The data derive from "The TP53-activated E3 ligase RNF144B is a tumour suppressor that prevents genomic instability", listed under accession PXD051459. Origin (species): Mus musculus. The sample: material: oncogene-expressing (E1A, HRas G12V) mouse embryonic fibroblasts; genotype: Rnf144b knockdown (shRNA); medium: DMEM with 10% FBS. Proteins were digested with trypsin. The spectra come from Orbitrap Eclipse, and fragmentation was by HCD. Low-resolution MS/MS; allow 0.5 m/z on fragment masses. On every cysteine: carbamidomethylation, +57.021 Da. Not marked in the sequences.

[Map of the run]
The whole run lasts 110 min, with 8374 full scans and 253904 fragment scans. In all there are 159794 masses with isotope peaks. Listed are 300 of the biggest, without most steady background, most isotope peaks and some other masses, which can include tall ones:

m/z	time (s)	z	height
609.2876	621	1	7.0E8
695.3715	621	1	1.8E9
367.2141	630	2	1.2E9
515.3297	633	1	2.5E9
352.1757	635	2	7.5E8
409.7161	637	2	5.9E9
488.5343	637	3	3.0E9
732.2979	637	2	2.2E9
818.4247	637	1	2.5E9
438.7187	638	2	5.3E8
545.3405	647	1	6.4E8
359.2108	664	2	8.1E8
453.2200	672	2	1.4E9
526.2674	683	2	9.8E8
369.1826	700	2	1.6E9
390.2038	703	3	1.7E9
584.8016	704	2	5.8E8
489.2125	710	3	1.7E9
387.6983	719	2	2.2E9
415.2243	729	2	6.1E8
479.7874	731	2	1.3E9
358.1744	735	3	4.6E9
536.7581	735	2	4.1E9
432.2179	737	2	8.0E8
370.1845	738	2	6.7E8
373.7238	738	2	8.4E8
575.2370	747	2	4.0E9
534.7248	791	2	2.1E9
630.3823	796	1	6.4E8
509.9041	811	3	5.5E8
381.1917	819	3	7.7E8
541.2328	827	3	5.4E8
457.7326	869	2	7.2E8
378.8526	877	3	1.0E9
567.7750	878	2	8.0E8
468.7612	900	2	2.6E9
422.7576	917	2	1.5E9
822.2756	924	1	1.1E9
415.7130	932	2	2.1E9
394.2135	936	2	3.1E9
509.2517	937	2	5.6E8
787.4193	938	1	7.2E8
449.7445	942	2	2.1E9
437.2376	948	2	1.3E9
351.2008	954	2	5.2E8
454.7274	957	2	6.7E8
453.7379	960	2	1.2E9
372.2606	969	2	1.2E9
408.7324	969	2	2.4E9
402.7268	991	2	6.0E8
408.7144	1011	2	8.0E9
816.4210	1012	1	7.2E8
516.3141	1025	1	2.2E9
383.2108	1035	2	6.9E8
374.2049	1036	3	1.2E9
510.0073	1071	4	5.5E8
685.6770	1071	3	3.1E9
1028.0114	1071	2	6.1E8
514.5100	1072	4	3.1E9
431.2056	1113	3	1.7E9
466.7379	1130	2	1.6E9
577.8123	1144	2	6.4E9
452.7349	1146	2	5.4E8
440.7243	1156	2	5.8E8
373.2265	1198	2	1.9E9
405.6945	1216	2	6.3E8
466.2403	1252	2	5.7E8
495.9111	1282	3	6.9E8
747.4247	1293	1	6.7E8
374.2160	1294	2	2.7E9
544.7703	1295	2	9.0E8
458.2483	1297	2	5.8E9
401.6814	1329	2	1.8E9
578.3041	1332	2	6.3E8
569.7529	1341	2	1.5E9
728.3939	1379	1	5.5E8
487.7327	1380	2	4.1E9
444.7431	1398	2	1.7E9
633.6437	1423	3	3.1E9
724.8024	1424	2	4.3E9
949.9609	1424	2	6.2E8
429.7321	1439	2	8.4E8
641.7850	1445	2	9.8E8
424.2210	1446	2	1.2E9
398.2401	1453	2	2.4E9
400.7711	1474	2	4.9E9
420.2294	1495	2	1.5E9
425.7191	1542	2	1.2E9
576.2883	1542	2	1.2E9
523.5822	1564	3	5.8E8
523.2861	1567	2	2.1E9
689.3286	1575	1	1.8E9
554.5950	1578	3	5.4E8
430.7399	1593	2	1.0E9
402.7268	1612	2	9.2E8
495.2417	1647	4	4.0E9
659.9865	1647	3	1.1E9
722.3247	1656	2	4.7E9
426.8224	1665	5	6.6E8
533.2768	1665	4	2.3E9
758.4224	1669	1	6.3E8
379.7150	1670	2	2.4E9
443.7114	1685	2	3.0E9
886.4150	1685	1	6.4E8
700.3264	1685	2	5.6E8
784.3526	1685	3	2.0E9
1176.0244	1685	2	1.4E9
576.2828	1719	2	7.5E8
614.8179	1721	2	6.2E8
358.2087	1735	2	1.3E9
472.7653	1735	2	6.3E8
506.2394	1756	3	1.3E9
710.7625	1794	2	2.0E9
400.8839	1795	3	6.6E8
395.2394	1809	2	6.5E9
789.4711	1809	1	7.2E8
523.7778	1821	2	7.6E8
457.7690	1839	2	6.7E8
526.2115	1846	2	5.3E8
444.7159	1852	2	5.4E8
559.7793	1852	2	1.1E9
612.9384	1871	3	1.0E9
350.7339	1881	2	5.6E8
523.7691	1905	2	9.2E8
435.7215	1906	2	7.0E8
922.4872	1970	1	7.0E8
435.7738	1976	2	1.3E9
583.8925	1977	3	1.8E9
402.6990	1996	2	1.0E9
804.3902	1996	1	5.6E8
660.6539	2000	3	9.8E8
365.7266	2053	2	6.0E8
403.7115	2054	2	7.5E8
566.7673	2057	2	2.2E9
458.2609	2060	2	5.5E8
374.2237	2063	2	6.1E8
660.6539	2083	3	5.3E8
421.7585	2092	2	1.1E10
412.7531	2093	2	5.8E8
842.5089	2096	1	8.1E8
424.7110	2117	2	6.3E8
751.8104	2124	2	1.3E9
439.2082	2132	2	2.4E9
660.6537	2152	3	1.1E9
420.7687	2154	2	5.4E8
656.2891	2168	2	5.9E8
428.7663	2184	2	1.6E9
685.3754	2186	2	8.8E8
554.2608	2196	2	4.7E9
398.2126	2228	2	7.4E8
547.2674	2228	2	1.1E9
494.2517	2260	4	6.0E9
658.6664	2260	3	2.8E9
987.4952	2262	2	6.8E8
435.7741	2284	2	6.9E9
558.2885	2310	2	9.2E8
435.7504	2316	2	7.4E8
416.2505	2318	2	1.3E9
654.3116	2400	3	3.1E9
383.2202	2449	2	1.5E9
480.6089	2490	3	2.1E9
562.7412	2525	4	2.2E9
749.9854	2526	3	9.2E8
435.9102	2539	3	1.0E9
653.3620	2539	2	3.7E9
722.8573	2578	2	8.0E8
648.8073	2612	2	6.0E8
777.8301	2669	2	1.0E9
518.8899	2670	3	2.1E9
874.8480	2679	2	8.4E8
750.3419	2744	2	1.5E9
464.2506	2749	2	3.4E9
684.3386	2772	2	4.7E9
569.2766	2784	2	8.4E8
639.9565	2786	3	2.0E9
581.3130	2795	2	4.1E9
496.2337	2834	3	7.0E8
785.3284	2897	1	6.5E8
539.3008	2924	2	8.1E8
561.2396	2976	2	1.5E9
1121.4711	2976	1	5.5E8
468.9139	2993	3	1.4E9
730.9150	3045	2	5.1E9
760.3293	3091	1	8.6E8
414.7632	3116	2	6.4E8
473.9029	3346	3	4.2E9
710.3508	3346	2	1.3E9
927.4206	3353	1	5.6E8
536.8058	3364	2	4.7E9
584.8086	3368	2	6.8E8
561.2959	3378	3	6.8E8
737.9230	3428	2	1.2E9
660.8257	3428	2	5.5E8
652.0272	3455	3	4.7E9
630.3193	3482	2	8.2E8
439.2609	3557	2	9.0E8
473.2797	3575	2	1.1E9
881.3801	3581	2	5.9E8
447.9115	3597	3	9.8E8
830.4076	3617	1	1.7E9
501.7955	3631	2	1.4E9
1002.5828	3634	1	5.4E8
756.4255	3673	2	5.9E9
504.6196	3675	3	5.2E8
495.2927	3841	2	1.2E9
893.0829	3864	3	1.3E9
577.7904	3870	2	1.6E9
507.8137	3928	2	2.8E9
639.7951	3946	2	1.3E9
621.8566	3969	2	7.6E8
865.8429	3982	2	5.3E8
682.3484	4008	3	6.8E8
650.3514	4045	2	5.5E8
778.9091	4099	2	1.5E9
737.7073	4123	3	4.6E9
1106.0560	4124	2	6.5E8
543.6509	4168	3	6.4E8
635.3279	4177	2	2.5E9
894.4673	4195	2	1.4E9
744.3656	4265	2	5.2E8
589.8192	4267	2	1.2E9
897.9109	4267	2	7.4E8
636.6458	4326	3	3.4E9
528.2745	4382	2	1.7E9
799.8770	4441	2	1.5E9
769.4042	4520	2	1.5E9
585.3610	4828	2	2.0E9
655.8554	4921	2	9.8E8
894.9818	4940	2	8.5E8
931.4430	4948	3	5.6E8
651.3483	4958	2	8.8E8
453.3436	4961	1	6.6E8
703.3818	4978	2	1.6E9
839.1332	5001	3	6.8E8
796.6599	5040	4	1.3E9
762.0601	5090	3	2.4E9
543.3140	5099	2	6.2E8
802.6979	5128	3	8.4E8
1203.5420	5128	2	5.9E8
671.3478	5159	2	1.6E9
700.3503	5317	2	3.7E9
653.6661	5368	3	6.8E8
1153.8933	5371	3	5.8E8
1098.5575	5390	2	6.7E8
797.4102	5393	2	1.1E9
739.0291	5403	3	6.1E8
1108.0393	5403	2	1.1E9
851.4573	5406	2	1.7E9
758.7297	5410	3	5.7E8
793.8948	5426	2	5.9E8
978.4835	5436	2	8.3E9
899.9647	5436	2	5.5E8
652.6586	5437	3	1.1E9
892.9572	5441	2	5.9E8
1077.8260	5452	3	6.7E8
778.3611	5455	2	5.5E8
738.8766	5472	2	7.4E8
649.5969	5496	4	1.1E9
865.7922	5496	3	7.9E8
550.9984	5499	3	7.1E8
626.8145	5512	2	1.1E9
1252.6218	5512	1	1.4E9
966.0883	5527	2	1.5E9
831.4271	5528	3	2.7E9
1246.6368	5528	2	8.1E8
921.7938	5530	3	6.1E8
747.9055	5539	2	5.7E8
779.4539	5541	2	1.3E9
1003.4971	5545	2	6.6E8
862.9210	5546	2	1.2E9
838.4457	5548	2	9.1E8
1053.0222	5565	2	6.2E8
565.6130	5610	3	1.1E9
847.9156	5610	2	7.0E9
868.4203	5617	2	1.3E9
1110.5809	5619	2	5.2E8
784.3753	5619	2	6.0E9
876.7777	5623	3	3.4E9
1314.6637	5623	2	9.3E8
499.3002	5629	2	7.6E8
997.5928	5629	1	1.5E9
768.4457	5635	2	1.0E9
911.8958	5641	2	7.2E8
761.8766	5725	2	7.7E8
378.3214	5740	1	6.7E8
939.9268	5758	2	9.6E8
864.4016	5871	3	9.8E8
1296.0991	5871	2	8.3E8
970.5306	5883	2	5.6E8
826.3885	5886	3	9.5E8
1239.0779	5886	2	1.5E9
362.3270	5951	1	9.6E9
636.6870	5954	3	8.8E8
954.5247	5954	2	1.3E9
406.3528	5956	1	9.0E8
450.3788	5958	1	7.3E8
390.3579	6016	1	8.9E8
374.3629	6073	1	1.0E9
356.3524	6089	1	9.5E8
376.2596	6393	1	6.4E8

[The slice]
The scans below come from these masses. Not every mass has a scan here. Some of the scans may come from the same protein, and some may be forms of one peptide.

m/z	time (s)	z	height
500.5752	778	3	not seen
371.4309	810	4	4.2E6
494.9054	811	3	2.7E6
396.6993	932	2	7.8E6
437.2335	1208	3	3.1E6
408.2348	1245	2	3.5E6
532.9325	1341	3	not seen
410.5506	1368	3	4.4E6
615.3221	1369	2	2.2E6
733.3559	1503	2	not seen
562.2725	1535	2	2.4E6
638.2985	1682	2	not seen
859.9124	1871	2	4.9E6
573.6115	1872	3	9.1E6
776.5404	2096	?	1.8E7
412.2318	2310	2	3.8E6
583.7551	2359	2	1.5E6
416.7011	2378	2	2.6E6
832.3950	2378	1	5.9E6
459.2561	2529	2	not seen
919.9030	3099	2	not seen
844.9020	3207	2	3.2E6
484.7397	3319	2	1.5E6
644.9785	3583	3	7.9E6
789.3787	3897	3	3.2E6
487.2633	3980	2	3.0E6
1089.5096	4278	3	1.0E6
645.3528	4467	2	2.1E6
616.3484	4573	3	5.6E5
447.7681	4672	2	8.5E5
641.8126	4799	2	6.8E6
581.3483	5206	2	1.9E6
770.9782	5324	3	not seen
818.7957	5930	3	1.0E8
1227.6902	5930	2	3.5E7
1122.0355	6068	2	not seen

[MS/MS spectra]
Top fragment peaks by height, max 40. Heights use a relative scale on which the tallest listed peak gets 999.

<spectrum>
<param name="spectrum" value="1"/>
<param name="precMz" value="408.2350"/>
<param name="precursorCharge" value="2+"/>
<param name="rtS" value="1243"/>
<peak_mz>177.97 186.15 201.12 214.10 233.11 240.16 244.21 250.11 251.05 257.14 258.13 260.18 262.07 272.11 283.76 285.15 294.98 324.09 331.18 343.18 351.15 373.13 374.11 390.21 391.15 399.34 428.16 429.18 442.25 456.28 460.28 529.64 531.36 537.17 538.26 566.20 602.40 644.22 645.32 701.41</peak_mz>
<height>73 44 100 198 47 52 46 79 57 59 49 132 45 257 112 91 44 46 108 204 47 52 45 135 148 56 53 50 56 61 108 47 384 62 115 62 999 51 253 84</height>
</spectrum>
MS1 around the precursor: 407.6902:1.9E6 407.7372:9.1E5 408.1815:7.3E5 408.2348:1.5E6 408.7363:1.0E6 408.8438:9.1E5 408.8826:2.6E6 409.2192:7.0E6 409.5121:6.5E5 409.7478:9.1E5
Proposed sequence: GGVAAEALK
ID confidence: 99%
Close rivals: none found
Identified fragments: a3 = 186.15; b3 = 214.10; y2 = 260.18; b4 = 285.15; y3 = 331.18; p-H2O++ = 399.34; y4-H2O = 442.25; y4 = 460.28; y5 = 531.36; b7-H2O = 538.26; y6 = 602.40; y7 = 701.41

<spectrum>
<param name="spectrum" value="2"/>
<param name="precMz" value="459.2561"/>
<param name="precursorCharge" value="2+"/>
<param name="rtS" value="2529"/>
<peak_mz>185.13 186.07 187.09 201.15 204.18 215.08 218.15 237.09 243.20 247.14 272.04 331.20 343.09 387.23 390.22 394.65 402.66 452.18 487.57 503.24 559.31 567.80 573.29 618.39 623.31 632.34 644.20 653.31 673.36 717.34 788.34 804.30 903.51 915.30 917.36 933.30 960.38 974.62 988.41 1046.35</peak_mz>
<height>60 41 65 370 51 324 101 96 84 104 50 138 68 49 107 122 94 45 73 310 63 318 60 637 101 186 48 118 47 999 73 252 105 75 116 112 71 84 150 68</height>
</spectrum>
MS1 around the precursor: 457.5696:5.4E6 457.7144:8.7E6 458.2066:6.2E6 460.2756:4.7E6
Proposed sequence: LSASSVTPR
ID confidence: 98%
Close rivals: none found
Identified fragments: b2 = 201.15; y4++ = 237.09; a4 = 331.20; y8++ = 402.66; y5 = 559.31; y7 = 717.34; y8 = 804.30

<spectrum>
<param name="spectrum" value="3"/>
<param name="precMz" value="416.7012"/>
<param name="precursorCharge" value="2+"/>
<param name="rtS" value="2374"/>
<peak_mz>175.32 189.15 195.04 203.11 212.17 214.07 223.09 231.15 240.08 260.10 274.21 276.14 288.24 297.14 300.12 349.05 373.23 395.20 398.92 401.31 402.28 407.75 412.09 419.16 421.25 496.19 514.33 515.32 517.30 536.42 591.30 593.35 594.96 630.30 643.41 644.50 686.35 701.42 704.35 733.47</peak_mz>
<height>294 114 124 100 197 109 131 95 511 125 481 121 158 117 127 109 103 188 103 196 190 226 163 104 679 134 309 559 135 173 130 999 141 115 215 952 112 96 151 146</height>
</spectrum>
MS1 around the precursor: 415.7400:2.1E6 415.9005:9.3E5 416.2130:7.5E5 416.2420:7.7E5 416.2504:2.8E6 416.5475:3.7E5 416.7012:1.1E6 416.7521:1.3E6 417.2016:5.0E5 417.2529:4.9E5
Proposed sequence: (pyro)-QQGDFVR
ID confidence: 99%
Close rivals: none found
Identified fragments: a2 = 212.17; b2-NH3 = 223.09; b2 = 240.08; y2 = 274.21; b3 = 297.14; b4-NH3 = 395.20; p-H2O++ = 407.75; b4 = 412.09; y3 = 421.25; y4 = 536.42; y5 = 593.35; a6 = 630.30; y6-NH3 = 704.35

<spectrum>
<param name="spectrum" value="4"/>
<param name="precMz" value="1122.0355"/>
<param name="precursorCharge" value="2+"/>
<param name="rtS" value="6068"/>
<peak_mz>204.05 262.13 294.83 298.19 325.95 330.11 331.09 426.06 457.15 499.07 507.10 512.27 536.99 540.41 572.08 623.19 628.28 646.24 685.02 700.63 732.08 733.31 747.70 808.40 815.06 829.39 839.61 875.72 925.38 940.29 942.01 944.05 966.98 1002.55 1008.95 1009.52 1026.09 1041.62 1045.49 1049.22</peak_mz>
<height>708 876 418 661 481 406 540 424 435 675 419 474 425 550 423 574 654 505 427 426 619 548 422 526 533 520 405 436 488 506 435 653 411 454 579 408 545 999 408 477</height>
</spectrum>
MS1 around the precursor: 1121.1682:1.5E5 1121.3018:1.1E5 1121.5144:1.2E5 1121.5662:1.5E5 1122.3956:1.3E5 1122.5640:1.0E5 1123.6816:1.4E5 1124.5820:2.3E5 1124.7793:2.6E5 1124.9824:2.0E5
Proposed sequence: unassigned

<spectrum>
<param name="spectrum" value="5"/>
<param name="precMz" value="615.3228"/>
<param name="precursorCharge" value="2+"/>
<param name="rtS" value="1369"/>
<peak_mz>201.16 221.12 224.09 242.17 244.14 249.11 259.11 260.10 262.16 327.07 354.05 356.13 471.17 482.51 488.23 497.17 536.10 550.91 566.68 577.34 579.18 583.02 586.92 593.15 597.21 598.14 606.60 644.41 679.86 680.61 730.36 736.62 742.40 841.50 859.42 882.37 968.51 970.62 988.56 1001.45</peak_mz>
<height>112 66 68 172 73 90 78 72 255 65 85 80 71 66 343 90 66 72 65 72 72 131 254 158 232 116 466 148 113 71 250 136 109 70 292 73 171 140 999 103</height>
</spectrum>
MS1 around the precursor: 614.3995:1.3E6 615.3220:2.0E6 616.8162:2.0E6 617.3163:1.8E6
Proposed sequence: KLEELEPESR
ID confidence: 99%
Close rivals: none found
Identified fragments: b2-H2O = 224.09; b2 = 242.17; y2-H2O = 244.14; y2 = 262.16; y4-NH3 = 471.17; y4 = 488.23; p-H2O++ = 606.60; y6 = 730.36; b6 = 742.40; y7-H2O = 841.50; y7 = 859.42; b8 = 968.51; y8 = 988.56

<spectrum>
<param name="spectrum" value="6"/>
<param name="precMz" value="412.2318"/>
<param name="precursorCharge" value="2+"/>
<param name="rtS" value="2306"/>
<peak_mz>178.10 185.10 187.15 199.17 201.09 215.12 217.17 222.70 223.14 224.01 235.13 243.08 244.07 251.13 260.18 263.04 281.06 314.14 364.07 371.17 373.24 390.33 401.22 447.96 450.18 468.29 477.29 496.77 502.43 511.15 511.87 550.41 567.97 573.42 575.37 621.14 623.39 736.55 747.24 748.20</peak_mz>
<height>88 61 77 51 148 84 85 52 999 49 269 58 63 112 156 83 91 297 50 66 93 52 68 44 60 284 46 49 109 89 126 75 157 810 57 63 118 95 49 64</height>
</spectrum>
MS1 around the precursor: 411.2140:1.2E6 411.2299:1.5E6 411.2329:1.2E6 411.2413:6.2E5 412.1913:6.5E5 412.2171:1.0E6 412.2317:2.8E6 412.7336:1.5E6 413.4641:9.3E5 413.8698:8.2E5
Proposed sequence: SYAELIK
ID confidence: 85%
Close rivals: something unlisted (prob. 15%)
Identified fragments: a2 = 223.14; b2 = 251.13; y2 = 260.18; y3 = 373.24; y4 = 502.43; y5 = 573.42; y6 = 736.55

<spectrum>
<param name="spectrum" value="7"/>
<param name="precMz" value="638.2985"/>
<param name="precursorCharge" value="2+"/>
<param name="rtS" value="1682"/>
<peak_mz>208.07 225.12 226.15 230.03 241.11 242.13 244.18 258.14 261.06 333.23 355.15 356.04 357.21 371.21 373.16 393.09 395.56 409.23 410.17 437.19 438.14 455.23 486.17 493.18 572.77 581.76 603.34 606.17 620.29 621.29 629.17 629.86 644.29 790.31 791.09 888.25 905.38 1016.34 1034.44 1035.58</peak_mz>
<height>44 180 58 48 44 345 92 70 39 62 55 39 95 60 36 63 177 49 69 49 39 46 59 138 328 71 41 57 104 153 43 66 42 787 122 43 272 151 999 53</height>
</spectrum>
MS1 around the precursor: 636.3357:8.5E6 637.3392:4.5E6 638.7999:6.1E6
Proposed sequence: IQEDPSLCGEK
ID confidence: 99%
Close rivals: none found
Identified fragments: b2-NH3 = 225.12; b2 = 242.13; y2-H2O = 258.14; y3 = 333.23; b3 = 371.21; y7++ = 395.56; b4 = 486.17; y4 = 493.18; y10-H2O++ = 572.77; y10++ = 581.76; y5 = 606.17; y7 = 790.31; y8 = 905.38; y9-H2O = 1016.34; y9 = 1034.44; y9 M+1 = 1035.58

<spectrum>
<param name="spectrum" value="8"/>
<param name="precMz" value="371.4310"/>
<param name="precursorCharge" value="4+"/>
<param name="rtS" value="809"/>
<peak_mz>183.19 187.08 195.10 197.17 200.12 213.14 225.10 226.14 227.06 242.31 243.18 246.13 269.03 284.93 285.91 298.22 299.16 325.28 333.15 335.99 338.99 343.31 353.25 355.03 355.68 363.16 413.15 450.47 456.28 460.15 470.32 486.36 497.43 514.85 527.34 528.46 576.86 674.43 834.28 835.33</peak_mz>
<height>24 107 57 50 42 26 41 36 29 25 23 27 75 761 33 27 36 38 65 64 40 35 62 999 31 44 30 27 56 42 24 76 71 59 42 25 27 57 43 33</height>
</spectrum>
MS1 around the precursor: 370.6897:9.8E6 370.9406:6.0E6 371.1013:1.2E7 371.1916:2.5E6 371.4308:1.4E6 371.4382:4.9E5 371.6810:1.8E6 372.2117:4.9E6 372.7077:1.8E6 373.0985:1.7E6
Proposed sequence: VQNIGHCFGHSAR
ID confidence: 90%
Close rivals: none found
Identified fragments: a2 = 200.12; y2 = 246.13; y3 = 333.15; y4 = 470.32; y8++ = 486.36; y9++ = 514.85; y5 = 527.34; y6 = 674.43; y7 = 834.28

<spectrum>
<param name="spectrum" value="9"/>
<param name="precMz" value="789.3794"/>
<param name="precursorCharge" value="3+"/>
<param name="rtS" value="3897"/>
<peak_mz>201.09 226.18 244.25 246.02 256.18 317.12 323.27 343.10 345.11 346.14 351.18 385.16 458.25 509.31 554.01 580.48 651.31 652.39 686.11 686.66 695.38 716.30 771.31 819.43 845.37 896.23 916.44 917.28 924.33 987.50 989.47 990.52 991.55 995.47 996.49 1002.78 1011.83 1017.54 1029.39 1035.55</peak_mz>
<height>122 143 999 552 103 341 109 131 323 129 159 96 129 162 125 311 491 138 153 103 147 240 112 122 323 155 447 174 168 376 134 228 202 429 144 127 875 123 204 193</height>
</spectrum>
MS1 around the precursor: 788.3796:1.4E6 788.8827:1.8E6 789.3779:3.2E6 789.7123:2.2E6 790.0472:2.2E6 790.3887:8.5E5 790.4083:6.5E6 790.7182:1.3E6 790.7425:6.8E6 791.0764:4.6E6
Proposed sequence: GGMVPGPVSAAAPASEAAEEEDVPK
ID confidence: 99%
Close rivals: none found
Identified fragments: y2-H2O = 226.18; y2 = 244.25; b3 = 246.02; a4 = 317.12; y3 = 343.10; b4 = 345.11; y4 = 458.25; y13++ = 686.11; b8 = 695.38; y6 = 716.30; y7 = 845.37; y8 = 916.44; y8 M+1 = 917.28; b11 = 924.33; y9 = 987.50; b12 = 995.47; b12 M+1 = 996.49; y21++ = 1011.83

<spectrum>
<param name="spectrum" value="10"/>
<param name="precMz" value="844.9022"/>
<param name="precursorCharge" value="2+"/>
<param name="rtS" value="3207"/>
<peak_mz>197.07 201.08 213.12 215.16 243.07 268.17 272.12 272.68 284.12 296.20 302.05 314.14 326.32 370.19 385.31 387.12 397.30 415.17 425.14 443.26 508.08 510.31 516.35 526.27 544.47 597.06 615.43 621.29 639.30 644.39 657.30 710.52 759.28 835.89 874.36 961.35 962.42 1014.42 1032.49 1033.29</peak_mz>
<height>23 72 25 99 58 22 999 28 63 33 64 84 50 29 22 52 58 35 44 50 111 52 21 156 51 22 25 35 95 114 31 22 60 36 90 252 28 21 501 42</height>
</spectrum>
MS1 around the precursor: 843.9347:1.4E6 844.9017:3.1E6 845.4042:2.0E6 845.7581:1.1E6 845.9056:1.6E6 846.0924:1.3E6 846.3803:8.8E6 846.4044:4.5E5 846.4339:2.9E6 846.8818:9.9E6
Proposed sequence: ELAETIASDDGTVDPR
ID confidence: 99%
Close rivals: none found
Identified fragments: a2 = 215.16; b2 = 243.07; y2 = 272.12; b3-H2O = 296.20; b3 = 314.14; y3-NH3 = 370.19; y3 = 387.12; a4 = 415.17; b4-H2O = 425.14; b4 = 443.26; a5 = 516.35; b5-H2O = 526.27; b6-H2O = 639.30; y6 = 644.39; b6 = 657.30; y7 = 759.28; p-H2O++ = 835.89; y8 = 874.36; y9 = 961.35; y9 M+1 = 962.42; y10-H2O = 1014.42; y10 = 1032.49

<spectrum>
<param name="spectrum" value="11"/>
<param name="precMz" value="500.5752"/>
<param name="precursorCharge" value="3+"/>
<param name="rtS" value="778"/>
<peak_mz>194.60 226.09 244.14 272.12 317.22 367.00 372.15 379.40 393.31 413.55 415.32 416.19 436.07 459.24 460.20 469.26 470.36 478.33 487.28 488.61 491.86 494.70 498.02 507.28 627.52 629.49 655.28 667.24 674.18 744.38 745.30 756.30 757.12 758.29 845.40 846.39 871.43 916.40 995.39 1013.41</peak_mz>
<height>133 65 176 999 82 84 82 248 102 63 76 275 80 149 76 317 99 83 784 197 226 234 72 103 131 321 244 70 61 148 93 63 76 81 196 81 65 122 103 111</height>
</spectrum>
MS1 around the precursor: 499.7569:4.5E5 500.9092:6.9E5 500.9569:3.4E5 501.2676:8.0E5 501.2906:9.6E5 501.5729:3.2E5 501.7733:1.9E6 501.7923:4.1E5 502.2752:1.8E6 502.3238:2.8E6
Proposed sequence: RCVAPATDCPPQK
ID confidence: 99%
Close rivals: none found
Identified fragments: b4++ = 244.14; b2 = 317.22; y3 = 372.15; b3 = 416.19; b8++ = 436.07; y4 = 469.26; y4 M+1 = 470.36; b4 = 487.28; p-H2O+++ = 494.70; y9++ or b9-H2O++ = 507.28; y5 = 629.49; b6 = 655.28; y6 = 744.38; y6 M+1 = 745.30; b7 = 756.30; y7 = 845.40; y7 M+1 = 846.39; b8 = 871.43; y8 = 916.40; y9 or b9-H2O = 1013.41

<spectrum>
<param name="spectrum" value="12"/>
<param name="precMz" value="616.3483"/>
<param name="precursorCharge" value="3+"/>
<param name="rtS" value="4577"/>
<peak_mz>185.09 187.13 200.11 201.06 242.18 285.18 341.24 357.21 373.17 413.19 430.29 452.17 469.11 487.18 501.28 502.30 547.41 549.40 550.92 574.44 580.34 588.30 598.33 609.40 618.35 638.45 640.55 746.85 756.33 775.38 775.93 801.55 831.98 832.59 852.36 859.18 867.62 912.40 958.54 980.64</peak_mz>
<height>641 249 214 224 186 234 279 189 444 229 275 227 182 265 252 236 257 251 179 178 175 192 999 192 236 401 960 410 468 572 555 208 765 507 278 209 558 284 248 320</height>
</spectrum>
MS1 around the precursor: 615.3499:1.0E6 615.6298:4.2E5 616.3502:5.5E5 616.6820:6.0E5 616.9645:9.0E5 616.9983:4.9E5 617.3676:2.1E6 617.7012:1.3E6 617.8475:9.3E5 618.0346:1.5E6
Proposed sequence: LALGNVWLQTLHQPTR
ID confidence: 99%
Close rivals: none found
Identified fragments: b2 = 185.09; y3++ = 187.13; y3 = 373.17; b5-NH3 = 452.17; b5 = 469.11; y4 = 501.28; y9++ = 547.41; y5 = 638.45; y10++ = 640.55; y12++ = 746.85; y13++ = 775.38; y14++ = 831.98; y7 = 852.36; y15++ or b8 = 867.62; y8 = 980.64

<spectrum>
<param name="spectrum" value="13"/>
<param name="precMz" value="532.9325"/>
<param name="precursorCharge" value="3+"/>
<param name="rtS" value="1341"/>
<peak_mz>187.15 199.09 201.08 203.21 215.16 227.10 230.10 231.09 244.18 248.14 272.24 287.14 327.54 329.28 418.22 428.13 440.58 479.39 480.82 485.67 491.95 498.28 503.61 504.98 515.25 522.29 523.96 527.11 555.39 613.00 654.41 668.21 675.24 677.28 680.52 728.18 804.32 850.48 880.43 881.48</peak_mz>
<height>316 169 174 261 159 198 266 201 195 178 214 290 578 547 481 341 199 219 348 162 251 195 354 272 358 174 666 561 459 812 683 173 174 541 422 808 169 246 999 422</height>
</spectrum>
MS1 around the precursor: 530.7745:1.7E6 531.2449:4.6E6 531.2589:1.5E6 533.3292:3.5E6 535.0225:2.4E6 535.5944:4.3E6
Proposed sequence: AATEDTKPEPEVPGR
ID confidence: 99%
Close rivals: none found
Identified fragments: b3 = 244.18; y3 = 329.28; y4 = 428.13; y8++ = 440.58; y13+++ = 485.67; y9++ = 504.98; p-H2O+++ = 527.11; y10++ = 555.39; y11++ = 613.00; y6 = 654.41; y12++ = 677.28; y13++ = 728.18; y8 = 880.43; y8 M+1 = 881.48

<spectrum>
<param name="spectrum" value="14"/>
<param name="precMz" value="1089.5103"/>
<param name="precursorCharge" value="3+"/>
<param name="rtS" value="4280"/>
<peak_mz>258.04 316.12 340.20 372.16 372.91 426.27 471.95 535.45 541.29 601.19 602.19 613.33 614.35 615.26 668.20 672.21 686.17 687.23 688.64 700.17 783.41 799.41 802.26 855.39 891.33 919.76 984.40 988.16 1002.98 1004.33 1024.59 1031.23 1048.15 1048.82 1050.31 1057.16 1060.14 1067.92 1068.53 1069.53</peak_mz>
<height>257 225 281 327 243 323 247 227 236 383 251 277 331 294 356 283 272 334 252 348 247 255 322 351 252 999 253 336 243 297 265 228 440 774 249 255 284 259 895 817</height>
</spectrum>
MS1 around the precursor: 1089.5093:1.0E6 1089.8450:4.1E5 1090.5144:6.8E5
Proposed sequence: EGEWGQEGMPAGAEGGCEVGGQIRPLPEQLK
ID confidence: 90%
Close rivals: none found
Identified fragments: b3 = 316.12; b5-H2O = 541.29; y17+++ = 613.33; y5 = 614.35; b6 = 687.23; y16++ = 891.33; y17++ = 919.76; y18++ or y28+++ = 984.40; b9 = 1004.33; y20++ = 1048.15

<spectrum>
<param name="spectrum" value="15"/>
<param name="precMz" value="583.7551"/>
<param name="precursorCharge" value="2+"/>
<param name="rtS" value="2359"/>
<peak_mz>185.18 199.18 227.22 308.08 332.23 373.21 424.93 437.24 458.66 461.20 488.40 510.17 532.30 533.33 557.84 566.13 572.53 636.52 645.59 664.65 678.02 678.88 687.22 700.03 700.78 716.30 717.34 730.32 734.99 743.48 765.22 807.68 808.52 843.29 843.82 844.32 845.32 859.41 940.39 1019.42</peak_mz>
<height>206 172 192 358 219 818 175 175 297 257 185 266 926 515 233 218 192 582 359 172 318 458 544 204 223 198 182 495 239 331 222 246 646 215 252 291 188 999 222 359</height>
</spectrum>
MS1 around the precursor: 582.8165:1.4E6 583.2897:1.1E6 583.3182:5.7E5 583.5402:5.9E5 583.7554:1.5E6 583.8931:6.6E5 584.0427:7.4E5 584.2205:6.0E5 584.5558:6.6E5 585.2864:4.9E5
Proposed sequence: FCEELDPEK
ID confidence: 99%
Close rivals: none found
Identified fragments: b2 = 308.08; y3 = 373.21; b3 = 437.24; y8++ = 510.17; b4 = 566.13; y6 = 730.32; y7 = 859.41; y8 = 1019.42

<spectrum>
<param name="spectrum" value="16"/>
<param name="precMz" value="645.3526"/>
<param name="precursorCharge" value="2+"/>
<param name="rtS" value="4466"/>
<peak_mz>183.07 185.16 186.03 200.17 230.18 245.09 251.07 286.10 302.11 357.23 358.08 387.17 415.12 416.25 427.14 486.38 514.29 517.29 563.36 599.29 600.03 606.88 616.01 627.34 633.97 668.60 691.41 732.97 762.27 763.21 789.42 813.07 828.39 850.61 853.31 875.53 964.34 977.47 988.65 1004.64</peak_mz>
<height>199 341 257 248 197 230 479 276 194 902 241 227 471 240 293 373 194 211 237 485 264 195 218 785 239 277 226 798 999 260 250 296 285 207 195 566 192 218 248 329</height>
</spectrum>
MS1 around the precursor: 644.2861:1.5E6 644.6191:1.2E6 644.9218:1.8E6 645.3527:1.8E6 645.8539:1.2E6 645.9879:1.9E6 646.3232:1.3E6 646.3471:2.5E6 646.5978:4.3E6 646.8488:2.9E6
Proposed sequence: IGDELYLEPLK
ID confidence: 99%
Close rivals: none found
Identified fragments: b3 = 286.10; y3 = 357.23; y3 M+1 = 358.08; a4 = 387.17; b4 = 415.12; y4 = 486.38; y5 = 599.29; b6 = 691.41; y6 = 762.27; y6 M+1 = 763.21; y7 = 875.53; y8 = 1004.64

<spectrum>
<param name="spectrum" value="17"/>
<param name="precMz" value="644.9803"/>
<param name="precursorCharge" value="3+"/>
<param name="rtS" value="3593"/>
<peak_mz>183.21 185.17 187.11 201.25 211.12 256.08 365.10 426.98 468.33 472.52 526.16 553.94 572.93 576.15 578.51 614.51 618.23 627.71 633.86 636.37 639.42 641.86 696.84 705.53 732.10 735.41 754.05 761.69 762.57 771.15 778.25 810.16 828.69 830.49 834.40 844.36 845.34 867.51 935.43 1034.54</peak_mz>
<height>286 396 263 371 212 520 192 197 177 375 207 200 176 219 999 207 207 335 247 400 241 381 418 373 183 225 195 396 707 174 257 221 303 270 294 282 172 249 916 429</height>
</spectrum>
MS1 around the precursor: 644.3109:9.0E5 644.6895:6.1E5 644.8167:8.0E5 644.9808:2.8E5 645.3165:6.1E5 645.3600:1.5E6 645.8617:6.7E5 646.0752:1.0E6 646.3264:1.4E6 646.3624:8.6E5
Proposed sequence: ELAETIASDDGTVDPRSR as its M+1 isotope
ID confidence: 40%
Close rivals: something unlisted (prob. 60%)
Identified fragments: y6++ or b7++ = 365.10; b5-H2O = 526.16; b6-H2O = 639.42; y15++ = 810.16; y7 = 830.49

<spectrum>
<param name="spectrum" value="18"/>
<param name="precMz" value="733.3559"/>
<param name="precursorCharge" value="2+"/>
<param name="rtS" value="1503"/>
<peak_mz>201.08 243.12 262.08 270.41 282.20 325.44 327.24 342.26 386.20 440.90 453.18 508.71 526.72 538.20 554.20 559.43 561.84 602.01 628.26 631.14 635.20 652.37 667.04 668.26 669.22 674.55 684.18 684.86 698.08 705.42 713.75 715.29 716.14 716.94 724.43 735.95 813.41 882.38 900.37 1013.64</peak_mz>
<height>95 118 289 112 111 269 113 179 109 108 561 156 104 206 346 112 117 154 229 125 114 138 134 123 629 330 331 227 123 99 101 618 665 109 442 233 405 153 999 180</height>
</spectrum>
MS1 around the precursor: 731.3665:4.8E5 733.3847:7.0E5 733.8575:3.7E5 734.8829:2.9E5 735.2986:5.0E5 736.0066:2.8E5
Proposed sequence: (pyro)-QVNQISGAHNTADK
ID confidence: 99%
Close rivals: none found
Identified fragments: y2 = 262.08; b4 = 453.18; a5 = 538.20; y12++ = 628.26; b6-H2O = 635.20; p-H2O++ = 724.43; y8 = 813.41; y9-H2O = 882.38; y9 = 900.37

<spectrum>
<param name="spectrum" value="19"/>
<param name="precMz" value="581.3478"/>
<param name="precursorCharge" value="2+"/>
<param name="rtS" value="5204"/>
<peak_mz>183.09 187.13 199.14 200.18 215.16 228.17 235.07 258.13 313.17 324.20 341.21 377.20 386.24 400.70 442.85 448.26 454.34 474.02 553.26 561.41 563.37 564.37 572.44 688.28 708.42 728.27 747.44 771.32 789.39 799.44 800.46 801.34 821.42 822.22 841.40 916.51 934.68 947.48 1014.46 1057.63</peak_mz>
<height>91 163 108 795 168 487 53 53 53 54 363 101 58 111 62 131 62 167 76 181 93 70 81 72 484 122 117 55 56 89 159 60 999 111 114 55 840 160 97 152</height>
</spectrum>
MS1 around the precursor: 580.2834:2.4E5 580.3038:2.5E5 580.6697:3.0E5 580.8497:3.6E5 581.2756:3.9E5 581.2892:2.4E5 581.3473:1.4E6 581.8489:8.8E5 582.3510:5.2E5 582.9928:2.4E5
Proposed sequence: NLILFLATEK
ID confidence: 99%
Close rivals: none found
Identified fragments: a2 = 200.18; b2 = 228.17; y2-H2O = 258.13; a3 = 313.17; b3-NH3 = 324.20; b3 = 341.21; y3 = 377.20; y4 = 448.26; b4 = 454.34; y5 = 561.41; p-H2O++ = 572.44; y6 = 708.42; y7 = 821.42; y8-H2O = 916.51; y8 = 934.68

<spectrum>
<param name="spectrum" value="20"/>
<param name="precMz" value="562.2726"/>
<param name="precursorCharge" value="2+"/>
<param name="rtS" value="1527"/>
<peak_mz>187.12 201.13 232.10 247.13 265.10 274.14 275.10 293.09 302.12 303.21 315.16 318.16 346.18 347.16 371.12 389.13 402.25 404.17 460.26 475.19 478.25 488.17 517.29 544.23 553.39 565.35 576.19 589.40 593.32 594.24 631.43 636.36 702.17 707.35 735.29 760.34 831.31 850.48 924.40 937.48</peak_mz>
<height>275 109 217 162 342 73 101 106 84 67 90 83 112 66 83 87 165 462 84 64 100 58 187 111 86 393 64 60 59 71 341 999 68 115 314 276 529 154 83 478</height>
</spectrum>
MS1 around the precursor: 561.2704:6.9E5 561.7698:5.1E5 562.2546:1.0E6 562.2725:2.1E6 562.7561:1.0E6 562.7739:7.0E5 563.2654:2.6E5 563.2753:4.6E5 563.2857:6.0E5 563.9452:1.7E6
Proposed sequence: GESDVAYVQR
ID confidence: 99%
Close rivals: none found
Identified fragments: b2 = 187.12; b3 = 274.14; y2 = 303.21; b4-H2O = 371.12; b4 = 389.13; y3 = 402.25; a5 or y8-H2O++ = 460.26; b5 = 488.17; p-H2O++ = 553.39; y4 = 565.35; y5 = 636.36; y6 = 735.29; y7 = 850.48; y8 = 937.48

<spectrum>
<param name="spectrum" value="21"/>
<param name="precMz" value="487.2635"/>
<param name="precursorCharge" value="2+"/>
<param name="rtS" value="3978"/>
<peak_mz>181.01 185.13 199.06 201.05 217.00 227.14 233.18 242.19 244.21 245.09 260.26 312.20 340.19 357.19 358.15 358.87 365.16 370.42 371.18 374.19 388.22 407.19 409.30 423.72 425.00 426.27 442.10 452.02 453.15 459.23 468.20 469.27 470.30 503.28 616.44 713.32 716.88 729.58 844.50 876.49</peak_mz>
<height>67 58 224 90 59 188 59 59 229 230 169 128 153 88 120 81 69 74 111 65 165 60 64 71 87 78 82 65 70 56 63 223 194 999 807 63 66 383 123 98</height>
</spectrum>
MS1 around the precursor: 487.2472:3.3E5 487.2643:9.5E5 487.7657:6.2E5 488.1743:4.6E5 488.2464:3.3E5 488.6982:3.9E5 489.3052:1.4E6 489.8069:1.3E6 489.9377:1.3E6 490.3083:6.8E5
Proposed sequence: EDLLDQLK
ID confidence: 95%
Close rivals: none found
Identified fragments: a2 = 217.00; b2-H2O = 227.14; y2-H2O = 242.19; b2 = 245.09; y2 = 260.26; b3-H2O = 340.19; b3 = 358.15; y6++ = 365.16; y3-NH3 = 371.18; y3 = 388.22; b4-H2O = 453.15; y4 = 503.28; y5 = 616.44; y6 = 729.58; y7 = 844.50

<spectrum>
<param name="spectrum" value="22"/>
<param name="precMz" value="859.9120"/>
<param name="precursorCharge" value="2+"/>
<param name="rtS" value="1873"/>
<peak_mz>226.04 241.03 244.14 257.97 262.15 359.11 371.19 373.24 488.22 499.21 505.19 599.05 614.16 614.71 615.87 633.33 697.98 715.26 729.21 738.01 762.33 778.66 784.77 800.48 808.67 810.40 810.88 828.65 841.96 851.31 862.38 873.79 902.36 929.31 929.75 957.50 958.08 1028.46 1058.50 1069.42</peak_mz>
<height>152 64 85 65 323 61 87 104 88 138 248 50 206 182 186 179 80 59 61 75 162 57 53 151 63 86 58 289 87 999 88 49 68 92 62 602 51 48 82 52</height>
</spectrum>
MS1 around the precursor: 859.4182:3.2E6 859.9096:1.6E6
Proposed sequence: RTIQDTLEEQNEDK
ID confidence: 99%
Close rivals: none found
Identified fragments: b2-NH3 = 241.03; y2-H2O = 244.14; y2 = 262.15; b3 = 371.19; y3-H2O = 373.24; y4-NH3 = 488.22; b4 = 499.21; y4 = 505.19; y5 = 633.33; b6 = 715.26; y6 = 762.33; a7 = 800.48; b7-H2O = 810.40; p-H2O++ = 851.31; b8 = 957.50; b9-NH3 = 1069.42

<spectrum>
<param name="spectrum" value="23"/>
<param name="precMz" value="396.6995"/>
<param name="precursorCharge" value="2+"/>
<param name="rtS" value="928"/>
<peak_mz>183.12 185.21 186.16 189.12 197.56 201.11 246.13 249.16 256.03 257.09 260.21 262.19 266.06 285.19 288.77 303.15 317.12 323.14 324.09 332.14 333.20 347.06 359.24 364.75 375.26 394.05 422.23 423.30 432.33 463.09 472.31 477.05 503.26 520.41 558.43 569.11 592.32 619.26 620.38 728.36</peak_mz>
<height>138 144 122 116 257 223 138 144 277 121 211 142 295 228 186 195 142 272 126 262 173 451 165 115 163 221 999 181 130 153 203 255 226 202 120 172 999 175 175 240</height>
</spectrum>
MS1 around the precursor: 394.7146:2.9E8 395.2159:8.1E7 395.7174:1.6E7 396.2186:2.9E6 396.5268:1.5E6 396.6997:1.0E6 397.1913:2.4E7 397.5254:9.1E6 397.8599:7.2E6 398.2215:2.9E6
Proposed sequence: none found

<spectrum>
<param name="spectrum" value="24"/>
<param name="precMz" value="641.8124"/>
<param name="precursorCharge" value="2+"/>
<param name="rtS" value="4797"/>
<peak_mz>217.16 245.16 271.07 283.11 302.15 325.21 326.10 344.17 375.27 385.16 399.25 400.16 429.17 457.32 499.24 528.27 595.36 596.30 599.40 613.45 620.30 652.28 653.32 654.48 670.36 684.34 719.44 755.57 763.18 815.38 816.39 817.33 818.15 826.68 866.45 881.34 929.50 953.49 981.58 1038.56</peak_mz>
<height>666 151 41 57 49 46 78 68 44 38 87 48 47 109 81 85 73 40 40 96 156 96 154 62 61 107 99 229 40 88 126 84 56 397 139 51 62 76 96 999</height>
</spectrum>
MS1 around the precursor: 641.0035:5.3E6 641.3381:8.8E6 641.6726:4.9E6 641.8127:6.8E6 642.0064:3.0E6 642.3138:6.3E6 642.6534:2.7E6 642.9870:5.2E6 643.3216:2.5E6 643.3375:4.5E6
Proposed sequence: MLGDFVNMVEK
ID confidence: 99%
Close rivals: none found
Identified fragments: a2 = 217.16; b2 = 245.16; b3 = 302.15; y3 = 375.27; b4-H2O = 399.25; y5 = 620.30; y6 = 719.44; y7 = 866.45; y8 = 981.58; y9 = 1038.56

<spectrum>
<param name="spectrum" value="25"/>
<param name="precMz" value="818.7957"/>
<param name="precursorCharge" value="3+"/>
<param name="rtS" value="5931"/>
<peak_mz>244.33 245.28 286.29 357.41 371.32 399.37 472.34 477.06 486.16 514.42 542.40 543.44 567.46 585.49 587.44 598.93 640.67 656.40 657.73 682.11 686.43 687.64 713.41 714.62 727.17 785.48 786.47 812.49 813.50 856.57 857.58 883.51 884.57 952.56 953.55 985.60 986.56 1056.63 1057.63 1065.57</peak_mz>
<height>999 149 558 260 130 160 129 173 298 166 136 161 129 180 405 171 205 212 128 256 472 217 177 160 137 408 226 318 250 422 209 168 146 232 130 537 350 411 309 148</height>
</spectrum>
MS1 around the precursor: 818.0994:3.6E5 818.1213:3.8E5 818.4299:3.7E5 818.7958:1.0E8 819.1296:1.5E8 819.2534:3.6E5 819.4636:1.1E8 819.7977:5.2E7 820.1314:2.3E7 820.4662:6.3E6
Proposed sequence: TALLDAAGVASLLTTAEAVVTEIPK
ID confidence: 99%
Close rivals: none found
Identified fragments: y2 = 244.33; b3 = 286.29; y3 or b8++ = 357.41; a4 = 371.32; b4 = 399.37; b5 = 514.42; b12++ = 542.40; b6 = 585.49; y5 = 587.44; b13++ = 598.93; b7 = 656.40; y6 = 686.43; b8 = 713.41; y7 = 785.48; b9 = 812.49; y8 = 856.57; y8 M+1 = 857.58; b10 = 883.51; b11-H2O = 952.56; b11-H2O M+1 = 953.55; y9 = 985.60; y9 M+1 = 986.56; y10 = 1056.63; y10 M+1 = 1057.63

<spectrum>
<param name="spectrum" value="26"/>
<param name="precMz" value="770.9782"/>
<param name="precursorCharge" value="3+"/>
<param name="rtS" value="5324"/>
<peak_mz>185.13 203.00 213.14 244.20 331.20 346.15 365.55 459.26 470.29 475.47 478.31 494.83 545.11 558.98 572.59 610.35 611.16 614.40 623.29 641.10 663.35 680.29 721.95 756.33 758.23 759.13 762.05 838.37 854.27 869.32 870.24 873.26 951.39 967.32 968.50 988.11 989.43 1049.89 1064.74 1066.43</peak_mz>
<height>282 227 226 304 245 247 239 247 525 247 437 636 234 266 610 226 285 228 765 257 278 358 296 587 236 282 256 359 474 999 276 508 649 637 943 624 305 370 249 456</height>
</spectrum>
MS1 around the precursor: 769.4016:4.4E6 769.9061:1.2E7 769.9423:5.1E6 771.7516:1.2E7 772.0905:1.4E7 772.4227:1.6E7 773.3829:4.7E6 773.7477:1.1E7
Proposed sequence: GRADGDWDDQEVLDYFS(ph)DK
ID confidence: 95%
Close rivals: none found
Identified fragments: y3-H3PO4 = 331.20; b9++ = 494.83; b10++ = 558.98; b11-H2O++ = 614.40; b11++ = 623.29; y6-H3PO4 = 756.33; b7 = 758.23; y6 = 854.27; y7-H3PO4 = 869.32; b8 = 873.26; y7 = 967.32; y8-H3PO4 = 968.50; y17++ = 1049.89; y8 = 1066.43

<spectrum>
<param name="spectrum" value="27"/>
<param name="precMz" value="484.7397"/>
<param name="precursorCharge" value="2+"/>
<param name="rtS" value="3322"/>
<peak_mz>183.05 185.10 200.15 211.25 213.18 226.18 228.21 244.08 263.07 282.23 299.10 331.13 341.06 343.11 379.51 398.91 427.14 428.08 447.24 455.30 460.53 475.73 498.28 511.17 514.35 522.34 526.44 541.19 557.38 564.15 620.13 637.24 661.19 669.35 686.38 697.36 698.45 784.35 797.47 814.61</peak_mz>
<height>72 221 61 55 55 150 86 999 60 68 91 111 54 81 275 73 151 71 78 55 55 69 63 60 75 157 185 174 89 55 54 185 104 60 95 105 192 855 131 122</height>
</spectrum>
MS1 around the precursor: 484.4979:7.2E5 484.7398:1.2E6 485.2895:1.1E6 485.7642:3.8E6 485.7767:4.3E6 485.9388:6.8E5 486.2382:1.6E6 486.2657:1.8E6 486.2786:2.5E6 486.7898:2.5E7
Proposed sequence: ALFDYDPK
ID confidence: 99%
Close rivals: none found
Identified fragments: b2 = 185.10; y2-H2O = 226.18; y2 = 244.08; b4 = 447.24; p-H2O++ = 475.73; y4 = 522.34; y5 = 637.24; a6 = 697.36; y6 = 784.35

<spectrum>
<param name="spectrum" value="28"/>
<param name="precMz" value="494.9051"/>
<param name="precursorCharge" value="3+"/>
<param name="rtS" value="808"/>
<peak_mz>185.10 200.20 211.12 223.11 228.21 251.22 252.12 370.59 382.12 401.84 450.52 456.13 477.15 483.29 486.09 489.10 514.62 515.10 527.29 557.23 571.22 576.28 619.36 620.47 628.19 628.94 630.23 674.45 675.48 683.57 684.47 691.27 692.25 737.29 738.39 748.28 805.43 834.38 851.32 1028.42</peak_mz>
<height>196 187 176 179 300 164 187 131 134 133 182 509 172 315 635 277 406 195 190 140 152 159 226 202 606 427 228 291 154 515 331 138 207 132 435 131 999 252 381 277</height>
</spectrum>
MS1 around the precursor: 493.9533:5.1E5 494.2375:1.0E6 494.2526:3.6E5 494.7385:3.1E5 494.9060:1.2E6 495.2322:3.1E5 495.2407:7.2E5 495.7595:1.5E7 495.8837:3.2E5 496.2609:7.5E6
Same neutral mass as scan 8, in a different charge state and at about the same time. Recurring here: scan 8's y5, y6, y7, y8++ and y9++.
Proposed sequence: VQNIGHCFGHSAR
ID confidence: 99%
Close rivals: none found
Identified fragments: a2 = 200.20; b2-NH3 = 211.12; b2 or y2-H2O = 228.21; y8++ = 486.09; p-H2O+++ = 489.10; y9++ = 514.62; y5 = 527.29; y10++ = 571.22; b11++ or y11-H2O++ = 619.36; y11++ = 628.19; y6 = 674.45; y6 M+1 = 675.48; y12++ = 692.25; y7 = 834.38; y9 = 1028.42

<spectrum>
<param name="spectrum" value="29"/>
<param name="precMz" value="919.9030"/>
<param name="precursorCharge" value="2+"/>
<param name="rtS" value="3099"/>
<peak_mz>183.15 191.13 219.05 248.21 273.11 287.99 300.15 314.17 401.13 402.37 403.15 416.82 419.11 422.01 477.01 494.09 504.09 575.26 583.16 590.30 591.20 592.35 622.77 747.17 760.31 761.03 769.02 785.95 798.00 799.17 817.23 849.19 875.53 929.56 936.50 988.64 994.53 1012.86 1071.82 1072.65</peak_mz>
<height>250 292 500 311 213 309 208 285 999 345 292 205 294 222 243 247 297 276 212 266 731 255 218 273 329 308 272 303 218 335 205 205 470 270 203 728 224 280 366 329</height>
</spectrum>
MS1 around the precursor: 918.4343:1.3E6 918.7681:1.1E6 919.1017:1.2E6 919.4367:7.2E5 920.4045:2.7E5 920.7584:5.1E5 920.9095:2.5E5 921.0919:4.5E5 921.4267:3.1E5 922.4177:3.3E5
Proposed sequence: SCNCVTELDGQAESLR
ID confidence: 90%
Close rivals: none found
Identified fragments: b2 = 248.21; y2 = 287.99; a4 = 494.09; b4-H2O or y4 = 504.09; y5 = 575.26; y7 = 760.31; y8 = 875.53; y9 = 988.64

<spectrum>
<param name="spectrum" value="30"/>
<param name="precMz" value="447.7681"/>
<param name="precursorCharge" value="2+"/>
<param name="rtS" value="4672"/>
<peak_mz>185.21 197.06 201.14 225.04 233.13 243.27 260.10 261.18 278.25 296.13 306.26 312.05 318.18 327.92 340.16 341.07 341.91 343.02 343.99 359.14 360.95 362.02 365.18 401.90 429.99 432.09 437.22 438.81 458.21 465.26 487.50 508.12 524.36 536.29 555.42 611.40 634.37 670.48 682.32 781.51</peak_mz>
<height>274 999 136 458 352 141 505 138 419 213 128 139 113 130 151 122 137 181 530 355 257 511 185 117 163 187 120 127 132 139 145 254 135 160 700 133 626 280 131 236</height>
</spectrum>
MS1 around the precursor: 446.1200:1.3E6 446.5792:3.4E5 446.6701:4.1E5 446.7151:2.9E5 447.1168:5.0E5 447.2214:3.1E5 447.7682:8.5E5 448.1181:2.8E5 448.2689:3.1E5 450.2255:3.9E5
Proposed sequence: (pyro)-QIDPVVLK
ID confidence: 99%
Close rivals: none found
Identified fragments: a2 = 197.06; b2 = 225.04; y2-NH3 = 243.27; y2 = 260.10; y5++ = 278.25; a3 = 312.05; b3 = 340.16; y3 = 359.14; b4 = 437.22; p-H2O++ = 438.81; y4 = 458.21; b5 = 536.29; y5 = 555.42; y6 = 670.48

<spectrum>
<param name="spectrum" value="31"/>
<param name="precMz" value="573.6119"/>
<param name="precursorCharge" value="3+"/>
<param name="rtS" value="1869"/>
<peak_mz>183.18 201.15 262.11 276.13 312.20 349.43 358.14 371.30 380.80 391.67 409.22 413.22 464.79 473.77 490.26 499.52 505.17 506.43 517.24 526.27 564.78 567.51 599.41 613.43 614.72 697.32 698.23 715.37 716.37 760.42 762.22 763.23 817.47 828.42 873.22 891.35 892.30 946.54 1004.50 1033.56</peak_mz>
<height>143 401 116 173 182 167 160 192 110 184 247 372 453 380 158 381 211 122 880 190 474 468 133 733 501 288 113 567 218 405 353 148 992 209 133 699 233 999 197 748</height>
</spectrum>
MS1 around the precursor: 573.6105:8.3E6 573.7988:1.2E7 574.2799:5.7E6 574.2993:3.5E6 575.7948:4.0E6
Same neutral mass as scan 22, at another charge and at about the same time. Recurring here: scan 22's b3, b4, b6, y2, y4 and y6.
Proposed sequence: RTIQDTLEEQNEDK
ID confidence: 99%
Close rivals: none found
Identified fragments: y2 = 262.11; b6++ = 358.14; b3 = 371.30; b4 = 499.52; y4 = 505.17; p-H2O+++ = 567.51; b6-H2O = 697.32; b6-H2O M+1 = 698.23; b6 = 715.37; b6 M+1 = 716.37; y6 = 762.22; y6 M+1 = 763.23; b7 = 828.42; y7 = 891.35; y7 M+1 = 892.30; y8 = 1004.50

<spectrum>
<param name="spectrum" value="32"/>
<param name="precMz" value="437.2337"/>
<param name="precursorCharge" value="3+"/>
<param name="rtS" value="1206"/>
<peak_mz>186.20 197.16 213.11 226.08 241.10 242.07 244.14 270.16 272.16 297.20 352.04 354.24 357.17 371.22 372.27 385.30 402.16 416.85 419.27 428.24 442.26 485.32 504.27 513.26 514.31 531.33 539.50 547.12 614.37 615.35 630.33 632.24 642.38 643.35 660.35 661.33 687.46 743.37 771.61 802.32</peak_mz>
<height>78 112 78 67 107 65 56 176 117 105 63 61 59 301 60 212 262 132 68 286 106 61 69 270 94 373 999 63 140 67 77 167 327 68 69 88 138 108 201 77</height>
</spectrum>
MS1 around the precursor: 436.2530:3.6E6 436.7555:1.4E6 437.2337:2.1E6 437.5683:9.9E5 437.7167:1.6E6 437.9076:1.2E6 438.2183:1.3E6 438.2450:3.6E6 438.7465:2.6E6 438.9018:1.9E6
Proposed sequence: RDLQEEPAPVR
ID confidence: 99%
Close rivals: none found
Identified fragments: y3++ = 186.20; a2 = 244.14; y5++ = 270.16; b2 = 272.16; y3-NH3 = 354.24; a3 = 357.17; y3 = 371.22; y3 M+1 = 372.27; b3 = 385.30; y4 = 442.26; a4 = 485.32; b4 = 513.26; b4 M+1 = 514.31; y5 = 539.50; b5 = 642.38; b5 M+1 = 643.35; b6 = 771.61

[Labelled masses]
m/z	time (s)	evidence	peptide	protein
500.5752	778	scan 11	RCVAPATDCPPQK	Tpx2
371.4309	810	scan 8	VQNIGHCFGHSAR	Wdr6
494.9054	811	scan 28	VQNIGHCFGHSAR	Wdr6
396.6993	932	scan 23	unlabelled	-
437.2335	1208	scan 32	RDLQEEPAPVR	Lrpprc
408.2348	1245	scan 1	GGVAAEALK	Mrpl54
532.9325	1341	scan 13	AATEDTKPEPEVPGR	Arhgap31
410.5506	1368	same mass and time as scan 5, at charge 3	KLEELEPESR	Mrpl54
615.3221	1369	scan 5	KLEELEPESR	Mrpl54
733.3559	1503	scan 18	(pyro)-QVNQISGAHNTADK	Dtl
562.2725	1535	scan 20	GESDVAYVQR	Ccdc137
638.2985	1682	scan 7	IQEDPSLCGEK	Commd9
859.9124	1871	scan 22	RTIQDTLEEQNEDK	Lig1
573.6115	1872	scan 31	RTIQDTLEEQNEDK	Lig1
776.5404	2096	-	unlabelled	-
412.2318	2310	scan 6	SYAELIK	Usp15
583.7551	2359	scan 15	FCEELDPEK	Hpf1
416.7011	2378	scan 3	(pyro)-QQGDFVR	Gars1
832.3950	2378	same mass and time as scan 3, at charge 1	(pyro)-QQGDFVR	Gars1
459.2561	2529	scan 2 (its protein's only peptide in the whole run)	LSASSVTPR	Agrn (rests on one peptide)
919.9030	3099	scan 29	SCNCVTELDGQAESLR	Dtl
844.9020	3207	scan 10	ELAETIASDDGTVDPR	Cluh
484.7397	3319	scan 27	ALFDYDPK	Mpp7
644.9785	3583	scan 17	ELAETIASDDGTVDPRSR as its M+1 isotope (only a guess)	Cluh, if the peptide is right
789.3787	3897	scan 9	GGMVPGPVSAAAPASEAAEEEDVPK	Mrpl12
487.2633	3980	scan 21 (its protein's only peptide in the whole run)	EDLLDQLK	Nkrf (rests on one peptide)
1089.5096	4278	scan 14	EGEWGQEGMPAGAEGGCEVGGQIRPLPEQLK	Arhgap31
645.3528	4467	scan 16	IGDELYLEPLK	Rad9a
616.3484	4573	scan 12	LALGNVWLQTLHQPTR	Ctr9
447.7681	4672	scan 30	(pyro)-QIDPVVLK	Commd3
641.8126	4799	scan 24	MLGDFVNMVEK	Hspd1
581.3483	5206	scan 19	NLILFLATEK	Lrpprc
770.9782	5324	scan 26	GRADGDWDDQEVLDYFS(ph)DK	Bclaf1
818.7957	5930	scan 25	TALLDAAGVASLLTTAEAVVTEIPK	Hspd1
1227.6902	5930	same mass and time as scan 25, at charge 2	TALLDAAGVASLLTTAEAVVTEIPK	Hspd1
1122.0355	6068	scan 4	unlabelled	-

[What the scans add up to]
- Scans 1 and 5: 2 peptides of Large ribosomal subunit protein mL54 (Mrpl54, Q9CPW3). These scans cover residues 46-54 and 103-112 of its 135 residues.
- Scans 13 and 14: 2 peptides of Rho GTPase-activating protein 31 (Arhgap31, A6X8Z5). These scans cover residues 391-421 and 543-557 of its 1425 residues.
- Scans 18 and 29: 2 peptides of Denticleless protein homolog (Dtl, Q3TLR7). These scans cover residues 181-194 and 569-584 of its 729 residues.
- Scans 19 and 32: 2 peptides of Leucine-rich PPR motif-containing protein, mitochondrial (Lrpprc, Q6PB66). These scans cover residues 66-76 and 339-348 of its 1392 residues.
- Scans 24 and 25: 2 peptides of 60 kDa heat shock protein, mitochondrial (Hspd1, P63038). These scans cover residues 506-516 and 527-551 of its 573 residues.